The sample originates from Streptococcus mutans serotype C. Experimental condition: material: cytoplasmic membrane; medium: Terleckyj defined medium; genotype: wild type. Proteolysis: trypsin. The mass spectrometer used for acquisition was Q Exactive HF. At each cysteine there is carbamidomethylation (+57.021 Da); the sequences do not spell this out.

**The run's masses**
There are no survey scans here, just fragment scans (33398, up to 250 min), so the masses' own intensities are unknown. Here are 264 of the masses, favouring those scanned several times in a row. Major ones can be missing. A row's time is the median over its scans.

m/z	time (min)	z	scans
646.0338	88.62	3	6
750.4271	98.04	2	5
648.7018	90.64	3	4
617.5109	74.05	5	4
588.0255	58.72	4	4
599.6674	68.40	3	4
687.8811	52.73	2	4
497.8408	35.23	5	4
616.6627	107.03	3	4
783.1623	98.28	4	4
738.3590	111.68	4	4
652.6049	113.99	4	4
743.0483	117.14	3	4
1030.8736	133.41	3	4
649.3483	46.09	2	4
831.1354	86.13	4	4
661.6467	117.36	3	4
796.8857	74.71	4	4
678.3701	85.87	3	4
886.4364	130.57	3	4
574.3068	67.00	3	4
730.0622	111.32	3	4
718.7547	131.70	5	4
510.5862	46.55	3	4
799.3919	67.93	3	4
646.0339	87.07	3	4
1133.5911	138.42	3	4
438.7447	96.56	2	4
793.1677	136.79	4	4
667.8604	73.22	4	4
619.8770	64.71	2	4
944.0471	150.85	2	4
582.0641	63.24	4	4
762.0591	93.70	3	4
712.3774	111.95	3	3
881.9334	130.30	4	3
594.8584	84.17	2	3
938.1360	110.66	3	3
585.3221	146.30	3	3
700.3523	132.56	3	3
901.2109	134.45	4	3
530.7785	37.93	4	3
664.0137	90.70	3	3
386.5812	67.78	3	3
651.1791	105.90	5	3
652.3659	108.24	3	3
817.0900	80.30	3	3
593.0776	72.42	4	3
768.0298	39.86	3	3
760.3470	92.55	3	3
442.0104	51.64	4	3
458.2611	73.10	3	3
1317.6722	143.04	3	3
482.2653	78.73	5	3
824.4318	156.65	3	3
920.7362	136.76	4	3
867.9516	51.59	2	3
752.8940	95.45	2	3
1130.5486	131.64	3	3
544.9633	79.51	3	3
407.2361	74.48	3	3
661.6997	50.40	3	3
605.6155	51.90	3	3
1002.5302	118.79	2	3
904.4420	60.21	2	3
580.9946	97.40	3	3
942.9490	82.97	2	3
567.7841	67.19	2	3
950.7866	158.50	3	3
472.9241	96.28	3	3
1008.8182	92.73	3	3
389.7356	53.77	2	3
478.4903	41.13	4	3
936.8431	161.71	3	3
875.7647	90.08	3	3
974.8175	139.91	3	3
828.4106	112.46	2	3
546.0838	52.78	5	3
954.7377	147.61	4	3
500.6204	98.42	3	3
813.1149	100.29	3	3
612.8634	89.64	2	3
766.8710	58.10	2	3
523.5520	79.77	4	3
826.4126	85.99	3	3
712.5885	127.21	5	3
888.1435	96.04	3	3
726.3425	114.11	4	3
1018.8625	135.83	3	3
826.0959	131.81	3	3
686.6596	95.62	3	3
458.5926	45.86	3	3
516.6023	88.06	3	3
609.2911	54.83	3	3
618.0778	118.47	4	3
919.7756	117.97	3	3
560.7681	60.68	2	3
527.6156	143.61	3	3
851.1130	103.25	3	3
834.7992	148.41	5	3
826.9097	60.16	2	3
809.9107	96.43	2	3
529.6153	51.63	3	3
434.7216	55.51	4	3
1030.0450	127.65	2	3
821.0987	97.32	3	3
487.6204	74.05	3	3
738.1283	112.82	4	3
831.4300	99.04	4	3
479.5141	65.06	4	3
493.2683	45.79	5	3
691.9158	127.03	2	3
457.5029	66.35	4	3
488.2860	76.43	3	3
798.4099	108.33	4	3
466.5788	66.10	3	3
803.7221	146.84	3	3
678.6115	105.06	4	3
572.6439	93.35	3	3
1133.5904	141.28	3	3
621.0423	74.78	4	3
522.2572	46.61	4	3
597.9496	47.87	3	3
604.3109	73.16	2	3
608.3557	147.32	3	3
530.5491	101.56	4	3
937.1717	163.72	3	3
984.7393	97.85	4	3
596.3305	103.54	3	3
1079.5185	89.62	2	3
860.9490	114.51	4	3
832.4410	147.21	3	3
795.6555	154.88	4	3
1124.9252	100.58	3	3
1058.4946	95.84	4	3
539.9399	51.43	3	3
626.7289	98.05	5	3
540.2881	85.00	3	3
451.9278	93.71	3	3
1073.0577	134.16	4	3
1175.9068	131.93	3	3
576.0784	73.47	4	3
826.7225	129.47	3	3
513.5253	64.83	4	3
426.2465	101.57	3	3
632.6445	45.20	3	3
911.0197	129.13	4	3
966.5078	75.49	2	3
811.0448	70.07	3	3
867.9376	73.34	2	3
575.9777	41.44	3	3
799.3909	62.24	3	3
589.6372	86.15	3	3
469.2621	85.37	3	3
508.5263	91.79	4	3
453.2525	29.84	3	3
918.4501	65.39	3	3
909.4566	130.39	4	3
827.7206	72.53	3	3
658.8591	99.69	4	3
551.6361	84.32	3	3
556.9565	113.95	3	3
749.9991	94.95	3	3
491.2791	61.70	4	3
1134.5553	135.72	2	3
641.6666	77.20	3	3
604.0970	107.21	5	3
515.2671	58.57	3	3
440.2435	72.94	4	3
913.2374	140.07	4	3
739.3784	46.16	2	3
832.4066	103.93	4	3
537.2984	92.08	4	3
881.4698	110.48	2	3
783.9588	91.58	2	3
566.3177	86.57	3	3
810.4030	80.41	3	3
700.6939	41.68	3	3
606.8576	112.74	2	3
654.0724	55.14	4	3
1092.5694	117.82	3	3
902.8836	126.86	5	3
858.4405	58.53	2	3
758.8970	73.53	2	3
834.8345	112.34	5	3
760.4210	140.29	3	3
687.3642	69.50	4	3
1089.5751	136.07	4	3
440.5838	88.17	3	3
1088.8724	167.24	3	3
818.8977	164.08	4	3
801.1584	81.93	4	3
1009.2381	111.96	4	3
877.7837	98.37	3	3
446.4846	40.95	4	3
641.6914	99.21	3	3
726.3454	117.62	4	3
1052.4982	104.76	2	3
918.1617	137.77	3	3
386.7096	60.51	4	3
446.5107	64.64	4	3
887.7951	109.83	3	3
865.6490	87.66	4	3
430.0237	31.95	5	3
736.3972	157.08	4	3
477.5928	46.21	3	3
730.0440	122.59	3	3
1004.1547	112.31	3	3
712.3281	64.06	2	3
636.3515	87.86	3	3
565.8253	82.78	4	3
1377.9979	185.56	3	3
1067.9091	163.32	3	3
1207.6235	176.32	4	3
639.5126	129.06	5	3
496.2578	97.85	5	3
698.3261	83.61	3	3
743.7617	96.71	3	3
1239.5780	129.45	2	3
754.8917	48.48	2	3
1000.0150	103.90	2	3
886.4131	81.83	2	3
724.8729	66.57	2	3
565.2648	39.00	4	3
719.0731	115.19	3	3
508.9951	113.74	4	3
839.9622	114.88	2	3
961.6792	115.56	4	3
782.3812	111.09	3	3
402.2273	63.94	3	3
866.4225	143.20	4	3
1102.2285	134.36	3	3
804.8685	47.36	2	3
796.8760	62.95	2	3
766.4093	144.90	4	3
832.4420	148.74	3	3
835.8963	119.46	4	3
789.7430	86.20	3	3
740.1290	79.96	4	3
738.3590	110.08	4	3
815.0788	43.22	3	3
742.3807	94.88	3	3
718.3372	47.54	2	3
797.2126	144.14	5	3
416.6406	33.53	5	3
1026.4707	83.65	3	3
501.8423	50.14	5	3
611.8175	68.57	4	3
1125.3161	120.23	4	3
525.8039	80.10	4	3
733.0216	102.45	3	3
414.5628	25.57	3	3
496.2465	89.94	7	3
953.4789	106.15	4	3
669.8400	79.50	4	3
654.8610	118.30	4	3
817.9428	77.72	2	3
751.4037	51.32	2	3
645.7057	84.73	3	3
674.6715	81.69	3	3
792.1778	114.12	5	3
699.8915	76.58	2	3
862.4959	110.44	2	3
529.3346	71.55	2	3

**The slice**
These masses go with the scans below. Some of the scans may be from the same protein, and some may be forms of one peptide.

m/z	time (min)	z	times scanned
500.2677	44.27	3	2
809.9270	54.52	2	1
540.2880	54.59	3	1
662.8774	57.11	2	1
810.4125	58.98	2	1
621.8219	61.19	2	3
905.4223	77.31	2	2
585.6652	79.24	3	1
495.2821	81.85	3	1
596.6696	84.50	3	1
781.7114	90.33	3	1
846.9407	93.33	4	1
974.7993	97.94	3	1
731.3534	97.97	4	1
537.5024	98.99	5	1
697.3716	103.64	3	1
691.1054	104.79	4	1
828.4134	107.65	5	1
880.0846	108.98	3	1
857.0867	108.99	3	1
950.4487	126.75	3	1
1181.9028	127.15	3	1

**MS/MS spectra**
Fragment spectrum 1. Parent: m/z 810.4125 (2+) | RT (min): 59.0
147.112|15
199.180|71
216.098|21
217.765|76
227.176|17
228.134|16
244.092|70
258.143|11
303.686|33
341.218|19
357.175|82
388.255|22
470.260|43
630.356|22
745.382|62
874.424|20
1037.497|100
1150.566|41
Fragment ions: 147.112 = y1; 388.255 = y3; 630.356 = y6; 745.382 = y7; 874.424 = y8; 1037.497 = y9; 1150.566 = y10; 227.176 = b2; 341.218 = b3; 470.260 = b4; 258.143 = y2-NH3; 199.180 = a2; 216.098 = int NE-CO; 228.134 = int IN; 244.092 = int NE; 357.175 = int INE
Peptide call: IINEIYEN[Deamidated]GNALQK
Chance of being right: 98%
Source protein: Ribonucleoside-diphosphate reductase subunit beta (nrdG, Q8DV43)

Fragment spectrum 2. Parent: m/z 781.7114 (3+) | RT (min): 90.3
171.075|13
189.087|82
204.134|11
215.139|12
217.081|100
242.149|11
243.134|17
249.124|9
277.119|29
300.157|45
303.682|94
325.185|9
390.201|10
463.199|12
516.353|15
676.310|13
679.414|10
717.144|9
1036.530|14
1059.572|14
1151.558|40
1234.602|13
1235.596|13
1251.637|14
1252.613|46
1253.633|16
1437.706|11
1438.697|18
Fragment ions: 516.353 = y4; 679.414 = y5; 1036.530 = y8; 1151.558 = y9; 1252.613 = y10; 1438.697 = y11; 217.081 = b2; 1234.602 = y10-H2O; 1235.596 = y10-NH3; 189.087 = a2; 215.139 = int EI-CO; 242.149 = int LQ; 243.134 = int EI; 249.124 = int FE-CO; 277.119 = int FE; 300.157 = int IEG; 390.201 = int IFE; 463.199 = int FEW
Peptide call: SEIEGIFEWTN[Deamidated]NNEYLQKK
Chance of being right: 70%
Alternative assignments: SEIEGIFEWTNNN[Deamidated]EYLQKK [10%]; SEIEGIFEWTNN[Deamidated]NEYLQKK [5%]
Source protein: Ribonucleoside-diphosphate reductase subunit beta (nrdG, Q8DV43)

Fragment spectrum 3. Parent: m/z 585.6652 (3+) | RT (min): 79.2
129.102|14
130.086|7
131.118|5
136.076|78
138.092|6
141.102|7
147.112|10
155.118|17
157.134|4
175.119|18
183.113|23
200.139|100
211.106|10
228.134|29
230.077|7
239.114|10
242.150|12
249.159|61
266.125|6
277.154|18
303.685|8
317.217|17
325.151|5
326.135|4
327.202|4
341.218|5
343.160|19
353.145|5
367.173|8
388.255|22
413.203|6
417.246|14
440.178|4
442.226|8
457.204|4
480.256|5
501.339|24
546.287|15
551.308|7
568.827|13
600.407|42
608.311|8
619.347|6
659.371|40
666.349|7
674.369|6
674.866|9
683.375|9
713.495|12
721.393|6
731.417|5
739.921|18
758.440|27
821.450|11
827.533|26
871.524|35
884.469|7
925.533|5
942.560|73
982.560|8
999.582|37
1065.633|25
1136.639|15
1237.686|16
Fragment ions: 175.119 = y1; 417.246 = y3; 546.287 = y4; 659.371 = y5; 758.440 = y6; 871.524 = y7; 999.582 = y8; 1136.639 = y9; 568.827 = y9 2+; 1237.686 = y10; 683.375 = y11 2+; 739.921 = y12 2+; 821.450 = y13 2+; 277.154 = b2; 619.347 = b5; 884.469 = b7; 982.560 = y8-NH3; 674.369 = y11-H2O 2+; 674.866 = y11-NH3 2+; 249.159 = a2; 239.114 = int TH; 242.150 = int LQ; 266.125 = int HQ; 341.218 = int QLV; 367.173 = int QTH; 480.256 = int LQTH; 136.076 = immonium Y
Peptide call: LYLQTHQLVLELER
Chance of being right: 99%
Source protein: DUF1836 domain-containing protein (IGS65_003490, A0AAX1K5D8)

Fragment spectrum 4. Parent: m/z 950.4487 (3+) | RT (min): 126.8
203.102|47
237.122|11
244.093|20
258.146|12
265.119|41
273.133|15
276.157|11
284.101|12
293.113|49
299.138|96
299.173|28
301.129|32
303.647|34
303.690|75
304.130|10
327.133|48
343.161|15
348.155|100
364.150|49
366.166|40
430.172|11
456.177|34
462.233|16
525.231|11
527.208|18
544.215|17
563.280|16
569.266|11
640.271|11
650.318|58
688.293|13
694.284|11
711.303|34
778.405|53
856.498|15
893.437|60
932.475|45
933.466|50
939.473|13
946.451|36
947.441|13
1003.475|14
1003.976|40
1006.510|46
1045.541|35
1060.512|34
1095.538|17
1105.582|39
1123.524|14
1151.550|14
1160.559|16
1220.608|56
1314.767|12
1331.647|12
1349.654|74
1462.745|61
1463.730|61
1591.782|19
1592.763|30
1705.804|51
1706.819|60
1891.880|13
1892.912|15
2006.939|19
Fragment ions: 276.157 = y2; 462.233 = y3; 563.280 = y4; 650.318 = y5; 778.405 = y6; 893.437 = y7; 1006.510 = y8; 1105.582 = y9; 1220.608 = y10; 1349.654 = y11; 1462.745 = y12; 1591.782 = y13; 1705.804 = y14; 1891.880 = y15; 946.451 = y15 2+; 2006.939 = y16; 1003.976 = y16 2+; 1060.512 = y17 2+; 1160.559 = y19 2+; 203.102 = b2; 366.166 = b3; 258.146 = y2-H2O; 1331.647 = y11-H2O; 1151.550 = y19-H2O 2+; 348.155 = b3-H2O; 640.271 = b5-H2O; 711.303 = b6-H2O; 237.122 = int TY-CO; 244.093 = int NE; 265.119 = int TY; 273.133 = int WN-CO; 293.113 = int YE; 299.138 = int YY-CO; 301.129 = int WN; 327.133 = int YY; 364.150 = int YEA; 430.172 = int WNE; 456.177 = int YYE; 1706.819 = y14 13C
Peptide call: TTYYEAIN[Deamidated]WNEIEDVIDKSTWEK with an M+1 precursor
Chance of being right: 55%
Alternative assignments: TTYYEAINWNEIEDVIDKSTWEK with an M+2 precursor [30%]
Source protein: Ribonucleoside-diphosphate reductase subunit beta (nrdG, Q8DV43)

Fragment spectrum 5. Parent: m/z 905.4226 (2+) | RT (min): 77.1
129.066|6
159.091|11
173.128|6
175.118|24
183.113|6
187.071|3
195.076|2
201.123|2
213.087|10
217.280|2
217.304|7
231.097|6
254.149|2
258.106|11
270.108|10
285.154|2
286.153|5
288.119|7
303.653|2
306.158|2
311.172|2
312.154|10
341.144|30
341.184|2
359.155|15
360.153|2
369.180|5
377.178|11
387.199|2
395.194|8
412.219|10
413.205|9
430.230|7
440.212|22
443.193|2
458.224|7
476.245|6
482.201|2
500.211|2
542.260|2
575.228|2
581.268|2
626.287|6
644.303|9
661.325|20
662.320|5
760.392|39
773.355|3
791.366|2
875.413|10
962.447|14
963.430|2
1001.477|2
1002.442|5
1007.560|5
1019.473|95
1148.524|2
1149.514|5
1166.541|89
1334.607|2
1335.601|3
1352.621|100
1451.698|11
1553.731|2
Fragment ions: 175.118 = y1; 377.178 = y3; 476.245 = y4; 661.325 = y6; 760.392 = y7; 875.413 = y8; 962.447 = y9; 1019.473 = y10; 1166.541 = y11; 1352.621 = y12; 1451.698 = y13; 129.066 = b2; 258.106 = b3; 359.155 = b4; 458.224 = b5; 644.303 = b6; 791.366 = b7; 1149.514 = b11; 1334.607 = b13; 360.153 = y3-NH3; 1002.442 = y10-NH3; 1148.524 = y11-H2O; 1335.601 = y12-NH3; 341.144 = b4-H2O; 440.212 = b5-H2O; 626.287 = b6-H2O; 773.355 = b7-H2O; 430.230 = a5; 173.128 = int TV-CO; 183.113 = int TV-H2O; 187.071 = int GE; 201.123 = int TV; 213.087 = int ET-H2O; 231.097 = int ET; 270.108 = int GET-H2O; 285.154 = int VGQ; 286.153 = int VW; 288.119 = int GET; 387.199 = int TVW; 159.091 = immonium W
Peptide call: AGETVWFGSDVGQVSDR
Chance of being right: 99%
Source protein: Aminopeptidase (pepC, Q8DVL5)

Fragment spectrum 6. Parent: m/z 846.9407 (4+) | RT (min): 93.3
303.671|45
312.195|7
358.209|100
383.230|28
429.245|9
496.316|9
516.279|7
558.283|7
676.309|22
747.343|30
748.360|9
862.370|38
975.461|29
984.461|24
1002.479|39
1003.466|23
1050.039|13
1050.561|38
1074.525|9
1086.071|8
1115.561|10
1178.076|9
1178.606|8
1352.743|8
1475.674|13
Fragment ions: 358.209 = y4; 429.245 = y5; 516.279 = y6; 676.309 = y7; 747.343 = y8; 862.370 = y9; 975.461 = y10; 1074.525 = y11; 1475.674 = y15; 1050.039 = y21 2+; 1002.479 = b9; 1115.561 = b10; 984.461 = b9-H2O; 383.230 = int APTL; 496.316 = int PTLAI
Peptide call: ITIQDESSQLVAPTLAIKGNETVLDACSAPGGK with an M+1 precursor
Chance of being right: 90%
Source protein: 16S rRNA (cytosine(967)-C(5))-methyltransferase (rsmB, A0AAX1K0Y0)

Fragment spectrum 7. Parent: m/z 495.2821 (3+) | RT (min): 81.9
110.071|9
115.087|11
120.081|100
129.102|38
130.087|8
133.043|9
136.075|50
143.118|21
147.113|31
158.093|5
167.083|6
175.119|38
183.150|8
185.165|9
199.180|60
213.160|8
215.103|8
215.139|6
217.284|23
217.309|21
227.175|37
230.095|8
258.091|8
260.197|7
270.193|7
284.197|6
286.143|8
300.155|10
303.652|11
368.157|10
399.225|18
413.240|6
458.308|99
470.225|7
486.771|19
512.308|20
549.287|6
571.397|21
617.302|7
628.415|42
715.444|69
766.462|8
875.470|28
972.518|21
Fragment ions: 175.119 = y1; 458.308 = y4; 571.397 = y5; 628.415 = y6; 715.444 = y7; 875.470 = y8; 972.518 = y9; 486.771 = y9 2+; 227.175 = b2; 512.308 = b5; 158.093 = y1-NH3; 270.193 = y2-H2O; 199.180 = a2; 185.165 = int LV-CO; 213.160 = int LV; 215.103 = int VD; 230.095 = int PC-CO; 258.091 = int PC; 284.197 = int IGL; 399.225 = int LVDA; 133.043 = immonium C(cam)
Peptide call: ILVDAPCSGIGLIR
Chance of being right: 99%
Source protein: 16S rRNA (cytosine(967)-C(5))-methyltransferase (rsmB, A0AAX1K0Y0)

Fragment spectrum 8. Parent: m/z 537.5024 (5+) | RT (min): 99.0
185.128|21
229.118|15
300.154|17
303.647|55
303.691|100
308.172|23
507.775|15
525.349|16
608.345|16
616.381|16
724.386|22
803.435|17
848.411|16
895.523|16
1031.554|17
Fragment ions: 525.349 = y4; 803.435 = y6; 1031.554 = y8; 608.345 = y10 2+; 308.172 = b3; 507.775 = y8-NH3 2+; 724.386 = b7-H2O; 300.154 = int ALD
Peptide call: AVHIASYLTTGQIIALDLYDHKLK
Chance of being right: 60%
Source protein: 16S rRNA (cytosine(967)-C(5))-methyltransferase (rsmB, A0AAX1K0Y0), if the peptide is right

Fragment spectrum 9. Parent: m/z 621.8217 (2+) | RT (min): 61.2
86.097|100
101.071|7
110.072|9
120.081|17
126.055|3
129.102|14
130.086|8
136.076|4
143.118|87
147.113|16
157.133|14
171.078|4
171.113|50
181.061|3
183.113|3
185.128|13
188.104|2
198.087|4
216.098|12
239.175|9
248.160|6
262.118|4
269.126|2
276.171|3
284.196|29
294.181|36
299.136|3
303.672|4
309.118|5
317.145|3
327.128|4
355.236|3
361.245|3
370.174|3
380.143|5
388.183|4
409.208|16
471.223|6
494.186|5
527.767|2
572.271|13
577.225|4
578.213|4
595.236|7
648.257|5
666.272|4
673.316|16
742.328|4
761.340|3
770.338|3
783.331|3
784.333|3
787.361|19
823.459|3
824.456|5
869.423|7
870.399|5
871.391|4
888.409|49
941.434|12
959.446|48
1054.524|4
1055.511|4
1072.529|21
Fragment ions: 147.113 = y1; 294.181 = y2; 409.208 = y3; 572.271 = y4; 673.316 = y5; 787.361 = y6; 888.409 = y7; 959.446 = y8; 1072.529 = y9; 171.113 = b2; 284.196 = b3; 355.236 = b4; 129.102 = y1-H2O; 130.086 = y1-NH3; 276.171 = y2-H2O; 770.338 = y6-NH3; 870.399 = y7-H2O; 941.434 = y8-H2O; 471.223 = y8-H2O 2+; 1054.524 = y9-H2O; 1055.511 = y9-NH3; 527.767 = y9-H2O 2+; 143.118 = a2; 157.133 = int LA-CO; 185.128 = int LA; 188.104 = int TN-CO; 198.087 = int TN-H2O; 216.098 = int TN; 299.136 = int TNT-H2O; 317.145 = int TNT; 380.143 = int TYD; 388.183 = int ATNT; 494.186 = int NTYD; 86.097 = immonium L/I; 120.081 = immonium F; 136.076 = immonium Y
Peptide call: GILATNTYDFK
Chance of being right: 99%
Source protein: Aminopeptidase (pepC, Q8DVL5)

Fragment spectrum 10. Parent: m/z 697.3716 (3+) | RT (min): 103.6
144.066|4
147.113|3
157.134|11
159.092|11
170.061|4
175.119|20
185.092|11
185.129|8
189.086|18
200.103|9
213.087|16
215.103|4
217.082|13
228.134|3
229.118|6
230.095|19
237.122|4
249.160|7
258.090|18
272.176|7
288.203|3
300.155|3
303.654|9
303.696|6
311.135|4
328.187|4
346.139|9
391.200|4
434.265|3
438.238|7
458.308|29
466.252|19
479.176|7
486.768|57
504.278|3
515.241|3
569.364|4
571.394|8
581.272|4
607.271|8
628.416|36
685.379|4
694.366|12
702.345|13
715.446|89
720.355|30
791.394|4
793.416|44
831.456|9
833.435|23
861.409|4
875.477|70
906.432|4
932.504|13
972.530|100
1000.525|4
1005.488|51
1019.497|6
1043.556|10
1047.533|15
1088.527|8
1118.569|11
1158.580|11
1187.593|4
Relative to scan 7, this peptide measures about 606.27 Da heavier. The peaks in common include scan 7's y1, y4, y5, y6, y7, y8, y9 and y9 2+. Shifted by that mass: scan 7's b2 to 833.435 (b7 here), b5 to 1118.569 (b10 here).
Fragment ions: 175.119 = y1; 288.203 = y2; 458.308 = y4; 571.394 = y5; 628.416 = y6; 715.446 = y7; 875.477 = y8; 438.238 = y8 2+; 972.530 = y9; 486.768 = y9 2+; 1043.556 = y10; 1158.580 = y11; 217.082 = b2; 479.176 = b4; 607.271 = b5; 720.355 = b6; 833.435 = b7; 932.504 = b8; 1047.533 = b9; 1118.569 = b10; 346.139 = b3-H2O; 702.345 = b6-H2O; 189.086 = a2; 215.103 = int VD; 228.134 = int GIG; 230.095 = int PC-CO; 258.090 = int PC; 328.187 = int LVD; 391.200 = int FDK; 504.278 = int FDKI
Peptide call: DTFDKILVDAPCSGIGLIR
Chance of being right: 99%
Source protein: 16S rRNA (cytosine(967)-C(5))-methyltransferase (rsmB, A0AAX1K0Y0)

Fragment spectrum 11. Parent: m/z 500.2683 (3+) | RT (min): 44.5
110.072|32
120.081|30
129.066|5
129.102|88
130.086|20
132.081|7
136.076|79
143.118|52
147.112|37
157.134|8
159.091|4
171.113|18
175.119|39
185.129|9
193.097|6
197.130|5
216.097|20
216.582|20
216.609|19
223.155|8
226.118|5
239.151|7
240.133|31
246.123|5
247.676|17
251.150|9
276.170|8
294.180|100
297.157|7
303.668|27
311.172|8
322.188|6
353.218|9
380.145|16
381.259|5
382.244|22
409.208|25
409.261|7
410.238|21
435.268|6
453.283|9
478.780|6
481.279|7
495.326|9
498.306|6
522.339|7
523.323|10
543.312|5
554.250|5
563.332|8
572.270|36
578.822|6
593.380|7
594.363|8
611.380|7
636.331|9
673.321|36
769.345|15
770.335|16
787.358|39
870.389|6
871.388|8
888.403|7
Compared with scan 9, the neutral mass is about 256.15 Da heavier. Recurring here: scan 9's y1, y2, y3, y4, y5, y6 and y7. Moved by the same mass: scan 9's b4 to 611.380 (b6 here).
Fragment ions: 147.112 = y1; 294.180 = y2; 409.208 = y3; 572.270 = y4; 673.321 = y5; 787.358 = y6; 888.403 = y7; 611.380 = b6; 129.102 = y1-H2O; 130.086 = y1-NH3; 276.170 = y2-H2O; 769.345 = y6-H2O; 770.335 = y6-NH3; 870.389 = y7-H2O; 871.388 = y7-NH3; 239.151 = b2-H2O; 240.133 = b2-NH3; 120.081 = b2-H2O 2+; 297.157 = b3-NH3; 410.238 = b4-NH3; 522.339 = b5-H2O; 523.323 = b5-NH3; 593.380 = b6-H2O; 594.363 = b6-NH3; 143.118 = int GI-CO; 157.134 = int LA-CO; 171.113 = int GI; 185.129 = int LA; 216.097 = int TN; 380.145 = int TYD; 136.076 = immonium Y
Peptide call: QKGILATNTYDFK
Chance of being right: 99%
Source protein: Aminopeptidase (pepC, Q8DVL5)

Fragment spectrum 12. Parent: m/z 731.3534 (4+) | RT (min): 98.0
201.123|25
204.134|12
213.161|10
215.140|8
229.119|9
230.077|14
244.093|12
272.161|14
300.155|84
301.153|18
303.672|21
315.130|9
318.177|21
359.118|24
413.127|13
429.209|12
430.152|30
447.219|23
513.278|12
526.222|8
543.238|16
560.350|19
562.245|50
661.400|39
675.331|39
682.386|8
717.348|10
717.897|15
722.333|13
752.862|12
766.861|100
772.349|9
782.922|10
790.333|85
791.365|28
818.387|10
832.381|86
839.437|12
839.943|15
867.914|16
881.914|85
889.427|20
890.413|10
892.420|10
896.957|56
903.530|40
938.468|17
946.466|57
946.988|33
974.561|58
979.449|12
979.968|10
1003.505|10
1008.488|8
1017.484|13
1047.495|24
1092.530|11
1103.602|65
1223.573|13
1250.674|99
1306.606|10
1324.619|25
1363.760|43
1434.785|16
Fragment ions: 204.134 = y2; 318.177 = y3; 447.219 = y4; 562.245 = y5; 675.331 = y6; 889.427 = y8; 1047.495 = y10; 513.278 = b5; 892.420 = b8; 979.449 = b9; 1092.530 = b10; 1223.573 = b11; 1324.619 = b12; 766.861 = b14 2+; 832.381 = b15 2+; 881.914 = b16 2+; 1017.484 = b19 2+; 301.153 = y3-NH3; 429.209 = y4-H2O; 772.349 = y7-H2O; 1306.606 = b12-H2O; 722.333 = b13-H2O 2+; 979.968 = b18-H2O 2+; 1008.488 = b19-H2O 2+; 201.123 = int SL; 213.161 = int VL; 215.140 = int LT; 229.119 = int LD; 244.093 = int EN; 272.161 = int LTG; 359.118 = int DEN
Peptide call: AGRLDYSESLMTHAMVLTGVDLDENGK
Chance of being right: 99%
Source protein: Aminopeptidase (pepC, Q8DVL5)
Probably co-isolated: GELVDNEALFEALETGTVKR (3+), giving 300.155 = b3; 560.350 = y5; 661.400 = y6; 903.530 = y8; 974.561 = y9; 1103.602 = y10; 1250.674 = y11; 1363.760 = y12

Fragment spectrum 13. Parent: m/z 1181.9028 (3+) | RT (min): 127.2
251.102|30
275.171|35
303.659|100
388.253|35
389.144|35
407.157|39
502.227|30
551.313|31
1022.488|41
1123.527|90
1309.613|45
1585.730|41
Fragment ions: 275.171 = y2; 388.253 = y3; 551.313 = y4; 1022.488 = y8; 1123.527 = y9; 1309.613 = y10; 1585.730 = y12; 251.102 = b2; 407.157 = b4-H2O
Peptide call: SYSSIFSTLNTKSEIEGIFEWTNNNEYLQK with an M+1 precursor
Chance of being right: 80%
Alternative assignments: SYSSIFSTLN[Deamidated]TKSEIEGIFEWTNNNEYLQK [10%]
Source protein: Ribonucleoside-diphosphate reductase subunit beta (nrdG, Q8DV43)

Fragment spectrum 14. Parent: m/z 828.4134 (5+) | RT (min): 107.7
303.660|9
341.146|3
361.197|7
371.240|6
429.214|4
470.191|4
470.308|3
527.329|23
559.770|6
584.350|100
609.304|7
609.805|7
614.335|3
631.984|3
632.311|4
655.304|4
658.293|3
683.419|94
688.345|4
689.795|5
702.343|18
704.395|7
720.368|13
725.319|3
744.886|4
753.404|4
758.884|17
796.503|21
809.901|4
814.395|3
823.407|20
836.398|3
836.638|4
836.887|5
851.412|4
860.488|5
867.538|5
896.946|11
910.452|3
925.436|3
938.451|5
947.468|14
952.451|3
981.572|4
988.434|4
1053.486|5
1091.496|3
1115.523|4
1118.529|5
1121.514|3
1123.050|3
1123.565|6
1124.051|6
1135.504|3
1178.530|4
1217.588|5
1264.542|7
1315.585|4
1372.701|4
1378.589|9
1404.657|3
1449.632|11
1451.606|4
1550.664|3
Fragment ions: no assignments
Peptide call: none found

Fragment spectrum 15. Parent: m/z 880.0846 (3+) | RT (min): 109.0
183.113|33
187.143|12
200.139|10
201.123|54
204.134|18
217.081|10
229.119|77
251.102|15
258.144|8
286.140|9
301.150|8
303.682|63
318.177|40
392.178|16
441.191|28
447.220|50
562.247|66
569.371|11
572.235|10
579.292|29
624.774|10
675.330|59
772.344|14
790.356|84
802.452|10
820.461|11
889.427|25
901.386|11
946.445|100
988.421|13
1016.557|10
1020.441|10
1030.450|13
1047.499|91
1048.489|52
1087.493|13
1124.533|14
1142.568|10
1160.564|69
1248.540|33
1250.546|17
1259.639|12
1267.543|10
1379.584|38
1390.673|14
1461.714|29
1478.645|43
Against scan 12, this peptide measures about 284.15 Da lighter. The peaks in common include scan 12's y2, y3, y4, y5, y6, y8 and y10. Shifted by that mass, divided by the ion's charge: that scan's b5 to 229.119 (b2 here), b14 2+ to 624.774 (b11 2+ here).
Fragment ions: 204.134 = y2; 318.177 = y3; 447.220 = y4; 562.247 = y5; 675.330 = y6; 790.356 = y7; 889.427 = y8; 946.445 = y9; 1047.499 = y10; 1160.564 = y11; 1259.639 = y12; 1390.673 = y13; 1461.714 = y14; 229.119 = b2; 392.178 = b3; 1248.540 = b11; 624.774 = b11 2+; 1379.584 = b12; 1478.645 = b13; 301.150 = y3-NH3; 772.344 = y7-H2O; 1030.450 = y10-NH3; 1142.568 = y11-H2O; 1087.493 = b20-H2O 2+; 201.123 = a2; 217.081 = int SE; 251.102 = int YS; 258.144 = int TGV; 441.191 = int MTHA
Peptide call: LDYSESLMTHAMVLTGVDLDENGK
Chance of being right: 99%
Source protein: Aminopeptidase (pepC, Q8DVL5)

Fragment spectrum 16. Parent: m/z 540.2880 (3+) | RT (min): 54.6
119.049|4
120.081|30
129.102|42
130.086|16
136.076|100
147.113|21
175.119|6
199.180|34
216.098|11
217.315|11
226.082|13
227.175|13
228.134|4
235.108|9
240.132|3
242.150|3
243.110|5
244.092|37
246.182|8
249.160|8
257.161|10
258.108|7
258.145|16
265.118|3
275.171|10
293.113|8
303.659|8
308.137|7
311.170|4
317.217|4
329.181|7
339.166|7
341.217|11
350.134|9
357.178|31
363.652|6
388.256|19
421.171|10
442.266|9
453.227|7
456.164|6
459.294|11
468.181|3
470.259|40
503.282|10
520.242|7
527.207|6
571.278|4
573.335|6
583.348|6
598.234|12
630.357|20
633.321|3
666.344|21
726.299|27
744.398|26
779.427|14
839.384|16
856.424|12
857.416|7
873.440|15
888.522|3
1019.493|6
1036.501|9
Relative to scan 1, the neutral mass is about 0.97 Da lighter. Recurring here: scan 1's b2, b3, b4, y1, y3 and y6. Shifted by that mass: that scan's y7 to 744.398, y8 to 873.440.
Fragment ions: 147.113 = y1; 275.171 = y2; 388.256 = y3; 459.294 = y4; 573.335 = y5; 630.357 = y6; 744.398 = y7; 873.440 = y8; 1036.501 = y9; 227.175 = b2; 341.217 = b3; 470.259 = b4; 583.348 = b5; 129.102 = y1-H2O; 130.086 = y1-NH3; 257.161 = y2-H2O; 258.145 = y2-NH3; 442.266 = y4-NH3; 199.180 = a2; 216.098 = int NE-CO; 226.082 = int NE-H2O; 228.134 = int IN; 242.150 = int LQ; 243.110 = int GNA; 244.092 = int NE; 265.118 = int YE-CO; 293.113 = int YE; 339.166 = int INE-H2O; 357.178 = int INE; 520.242 = int NEIY; 136.076 = immonium Y
Peptide call: IINEIYENGNALQK
Chance of being right: 99%
Source protein: Ribonucleoside-diphosphate reductase subunit beta (nrdG, Q8DV43)

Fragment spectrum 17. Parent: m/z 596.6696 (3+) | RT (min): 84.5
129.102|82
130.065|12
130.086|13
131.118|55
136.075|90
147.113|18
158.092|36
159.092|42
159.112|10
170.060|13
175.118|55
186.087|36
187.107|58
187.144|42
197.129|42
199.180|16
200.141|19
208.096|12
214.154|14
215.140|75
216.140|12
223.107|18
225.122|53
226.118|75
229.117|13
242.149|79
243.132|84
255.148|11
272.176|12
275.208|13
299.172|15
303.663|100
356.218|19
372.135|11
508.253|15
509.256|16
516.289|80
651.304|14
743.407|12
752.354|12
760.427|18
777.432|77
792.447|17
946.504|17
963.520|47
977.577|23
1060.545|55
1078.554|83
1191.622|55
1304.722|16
Fragment ions: 147.113 = y1; 275.208 = y2; 777.432 = y6; 963.520 = y8; 1078.554 = y9; 1191.622 = y10; 1304.722 = y11; 516.289 = y13 3+; 242.149 = b2; 129.102 = y1-H2O; 130.086 = y1-NH3; 946.504 = y8-NH3; 1060.545 = y9-H2O; 225.122 = b2-NH3; 214.154 = a2; 356.218 = int LEI
Peptide call: IQLEILDSVCQTIKK
Chance of being right: 99%
Source protein: 16S rRNA (cytosine(967)-C(5))-methyltransferase (rsmB, A0AAX1K0Y0)

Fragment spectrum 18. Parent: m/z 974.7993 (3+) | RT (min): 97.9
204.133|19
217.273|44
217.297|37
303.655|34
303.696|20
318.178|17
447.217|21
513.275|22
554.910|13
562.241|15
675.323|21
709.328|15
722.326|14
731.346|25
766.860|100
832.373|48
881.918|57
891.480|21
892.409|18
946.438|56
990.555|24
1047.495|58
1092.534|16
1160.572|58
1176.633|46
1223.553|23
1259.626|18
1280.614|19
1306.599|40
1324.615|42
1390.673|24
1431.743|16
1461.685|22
Same neutral mass as scan 12, in a different charge state and at about the same time. Recurring here: that scan's b15 2+, b16 2+, y2, y3, y4, y5, y6 and y10.
Fragment ions: 204.133 = y2; 318.178 = y3; 447.217 = y4; 562.241 = y5; 675.323 = y6; 946.438 = y9; 1047.495 = y10; 1160.572 = y11; 1259.626 = y12; 1390.673 = y13; 513.275 = b5; 892.409 = b8; 1092.534 = b10; 1223.553 = b11; 1324.615 = b12; 1461.685 = b13; 731.346 = b13 2+; 766.860 = b14 2+; 832.373 = b15 2+; 881.918 = b16 2+; 1306.599 = b12-H2O; 722.326 = b13-H2O 2+
Peptide call: AGRLDYSESLMTHAMVLTGVDLDENGK
Chance of being right: 99%
Source protein: Aminopeptidase (pepC, Q8DVL5)

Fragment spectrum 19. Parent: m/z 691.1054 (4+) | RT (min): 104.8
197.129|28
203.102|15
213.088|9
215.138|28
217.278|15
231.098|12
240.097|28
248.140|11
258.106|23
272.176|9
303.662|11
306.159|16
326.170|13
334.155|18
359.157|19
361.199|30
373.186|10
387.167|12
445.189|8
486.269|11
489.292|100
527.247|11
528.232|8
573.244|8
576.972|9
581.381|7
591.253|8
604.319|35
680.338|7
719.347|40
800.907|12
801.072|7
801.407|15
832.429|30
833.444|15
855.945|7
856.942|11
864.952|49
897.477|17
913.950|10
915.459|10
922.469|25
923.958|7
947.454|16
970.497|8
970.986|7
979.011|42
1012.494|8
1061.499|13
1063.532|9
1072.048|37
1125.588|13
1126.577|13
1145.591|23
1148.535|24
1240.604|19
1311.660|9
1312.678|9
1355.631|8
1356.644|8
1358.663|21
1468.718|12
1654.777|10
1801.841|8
Fragment ions: 489.292 = y3; 604.319 = y4; 719.347 = y5; 832.429 = y6; 947.454 = y7; 1061.499 = y8; 1148.535 = y9; 1358.663 = y11; 864.952 = y14 2+; 576.972 = y14 3+; 922.469 = y15 2+; 979.011 = y16 2+; 1072.048 = y17 2+; 1145.591 = y18 2+; 215.138 = b2; 855.945 = y14-H2O 2+; 913.950 = y15-NH3 2+; 970.497 = y16-NH3 2+; 1063.532 = y17-NH3 2+; 197.129 = b2-H2O; 326.170 = b3-H2O; 203.102 = int TE-CO; 213.088 = int TE-H2O; 231.098 = int TE; 240.097 = int EQ-H2O; 258.106 = int EQ; 306.159 = int FW-CO; 334.155 = int FW; 359.157 = int TEQ; 486.269 = int LDTR; 527.247 = int PLSND; 573.244 = int DDWR; 591.253 = int EQFW
Peptide call: LTEQFWLDTRIPLSNDLDDWRK
Chance of being right: 99%
Source protein: Ribonucleoside-diphosphate reductase subunit beta (nrdG, Q8DV43)

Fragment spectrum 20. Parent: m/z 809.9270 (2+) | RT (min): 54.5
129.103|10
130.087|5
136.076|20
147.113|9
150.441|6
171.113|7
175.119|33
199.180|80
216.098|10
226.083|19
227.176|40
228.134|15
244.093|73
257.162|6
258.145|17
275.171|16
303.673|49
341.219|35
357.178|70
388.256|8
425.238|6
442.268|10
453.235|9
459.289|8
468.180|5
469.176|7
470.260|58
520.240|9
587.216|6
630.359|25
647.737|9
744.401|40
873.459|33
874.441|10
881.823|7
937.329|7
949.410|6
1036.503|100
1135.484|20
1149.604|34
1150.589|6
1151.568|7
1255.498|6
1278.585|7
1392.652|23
The same neutral mass as scan 16, in a different charge state and at about the same time. Shared peaks include that scan's b4, y1, y2, y3, y4, y6, y7 and y9.
Fragment ions: 147.113 = y1; 275.171 = y2; 388.256 = y3; 459.289 = y4; 630.359 = y6; 744.401 = y7; 1036.503 = y9; 1149.604 = y10; 227.176 = b2; 341.219 = b3; 470.260 = b4; 129.103 = y1-H2O; 130.087 = y1-NH3; 257.162 = y2-H2O; 258.145 = y2-NH3; 442.268 = y4-NH3; 453.235 = b4-NH3; 199.180 = a2; 216.098 = int NE-CO; 226.083 = int NE-H2O; 228.134 = int IN; 244.093 = int NE; 357.178 = int INE; 520.240 = int NEIY; 136.076 = immonium Y
Peptide call: IINEIYENGNALQK
Chance of being right: 99%
Source protein: Ribonucleoside-diphosphate reductase subunit beta (nrdG, Q8DV43)

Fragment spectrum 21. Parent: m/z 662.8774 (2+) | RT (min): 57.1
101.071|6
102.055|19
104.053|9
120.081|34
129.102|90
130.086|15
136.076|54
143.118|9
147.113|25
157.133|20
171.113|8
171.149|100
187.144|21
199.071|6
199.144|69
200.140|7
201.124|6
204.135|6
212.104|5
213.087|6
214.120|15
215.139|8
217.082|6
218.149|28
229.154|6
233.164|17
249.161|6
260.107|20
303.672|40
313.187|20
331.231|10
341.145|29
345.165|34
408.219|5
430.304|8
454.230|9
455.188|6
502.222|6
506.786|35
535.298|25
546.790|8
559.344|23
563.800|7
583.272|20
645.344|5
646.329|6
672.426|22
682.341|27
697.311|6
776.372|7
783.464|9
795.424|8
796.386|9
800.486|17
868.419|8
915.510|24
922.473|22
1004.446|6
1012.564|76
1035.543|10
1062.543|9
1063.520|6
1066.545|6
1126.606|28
Fragment ions: 147.113 = y1; 218.149 = y2; 331.231 = y3; 430.304 = y4; 559.344 = y5; 672.426 = y6; 800.486 = y7; 915.510 = y8; 1012.564 = y9; 506.786 = y9 2+; 1126.606 = y10; 199.144 = b2; 313.187 = b3; 129.102 = y1-H2O; 130.086 = y1-NH3; 200.140 = y2-H2O; 201.124 = y2-NH3; 783.464 = y7-NH3; 171.149 = a2; 212.104 = int NP; 213.087 = int PD; 214.120 = int VN; 341.145 = int PDQ; 454.230 = int PDQI; 455.188 = int NPDQ; 583.272 = int PDQIE; 682.341 = int PDQIEV; 101.071 = immonium Q; 102.055 = immonium E
Peptide call: VVNPDQIEVIAK
Chance of being right: 99%
Source protein: 16S rRNA (cytosine(967)-C(5))-methyltransferase (rsmB, A0AAX1K0Y0)

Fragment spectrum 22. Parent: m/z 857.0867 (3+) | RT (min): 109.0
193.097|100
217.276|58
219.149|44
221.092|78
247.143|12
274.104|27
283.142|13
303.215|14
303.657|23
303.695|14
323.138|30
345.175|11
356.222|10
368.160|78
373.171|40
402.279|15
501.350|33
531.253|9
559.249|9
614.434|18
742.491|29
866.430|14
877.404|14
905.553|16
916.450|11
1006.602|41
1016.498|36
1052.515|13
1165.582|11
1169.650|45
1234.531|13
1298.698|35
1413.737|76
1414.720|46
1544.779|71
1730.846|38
Fragment ions: 303.215 = y2; 402.279 = y3; 501.350 = y4; 614.434 = y5; 742.491 = y6; 905.553 = y7; 1006.602 = y8; 1169.650 = y9; 1298.698 = y10; 1413.737 = y11; 1544.779 = y12; 1730.846 = y13; 1016.498 = y16 2+; 221.092 = b2; 368.160 = b3; 193.097 = a2; 219.149 = int FV-CO; 247.143 = int FV; 274.104 = int ASD; 373.171 = int VASD
Peptide call: GYFVASDVWMDEYTYQIVVRK
Chance of being right: 99%
Source protein: Aminopeptidase (pepC, Q8DVL5)

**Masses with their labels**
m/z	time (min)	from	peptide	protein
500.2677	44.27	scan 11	QKGILATNTYDFK	pepC
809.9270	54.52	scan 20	IINEIYENGNALQK	nrdG
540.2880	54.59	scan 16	IINEIYENGNALQK	nrdG
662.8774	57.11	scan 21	VVNPDQIEVIAK	rsmB
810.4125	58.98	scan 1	IINEIYEN[Deamidated]GNALQK	nrdG
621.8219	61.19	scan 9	GILATNTYDFK	pepC
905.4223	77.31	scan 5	AGETVWFGSDVGQVSDR	pepC
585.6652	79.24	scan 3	LYLQTHQLVLELER	DUF1836 domain-containing protein (A0AAX1K5D8)
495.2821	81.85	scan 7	ILVDAPCSGIGLIR	rsmB
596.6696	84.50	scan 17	IQLEILDSVCQTIKK	rsmB
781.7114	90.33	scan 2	SEIEGIFEWTN[Deamidated]NNEYLQKK (site uncertain)	nrdG
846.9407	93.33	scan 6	ITIQDESSQLVAPTLAIKGNETVLDACSAPGGK with an M+1 precursor	rsmB
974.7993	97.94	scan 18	AGRLDYSESLMTHAMVLTGVDLDENGK	pepC
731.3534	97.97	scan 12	AGRLDYSESLMTHAMVLTGVDLDENGK	pepC
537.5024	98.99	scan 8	AVHIASYLTTGQIIALDLYDHKLK (uncertain)	rsmB, if the peptide is right
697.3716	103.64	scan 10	DTFDKILVDAPCSGIGLIR	rsmB
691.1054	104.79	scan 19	LTEQFWLDTRIPLSNDLDDWRK	nrdG
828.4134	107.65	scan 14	no label	-
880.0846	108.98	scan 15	LDYSESLMTHAMVLTGVDLDENGK	pepC
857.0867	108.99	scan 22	GYFVASDVWMDEYTYQIVVRK	pepC
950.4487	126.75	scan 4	TTYYEAIN[Deamidated]WNEIEDVIDKSTWEK with an M+1 precursor (uncertain)	nrdG
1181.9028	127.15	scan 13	SYSSIFSTLNTKSEIEGIFEWTNNNEYLQK with an M+1 precursor (uncertain)	nrdG

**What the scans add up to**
- Scans 1, 2, 4, 13, 16, 19 and 20: 5 peptides of Ribonucleoside-diphosphate reductase subunit beta (nrdG, Q8DV43). These scans cover residues 2-46, 103-133 and 136-149 of its 319 residues.
- Scans 5, 9, 11, 12, 15, 18 and 22: 6 peptides of Aminopeptidase (pepC, Q8DVL5). These scans cover residues 310-339, 351-377 and 395-415 of its 444 residues.
- Scans 6, 7, 10, 17 and 21: 5 peptides of 16S rRNA (cytosine(967)-C(5))-methyltransferase (rsmB, A0AAX1K0Y0). These scans cover residues 188-199, 231-263, 319-337 and 357-371 of its 440 residues. Scan 8 may belong here too.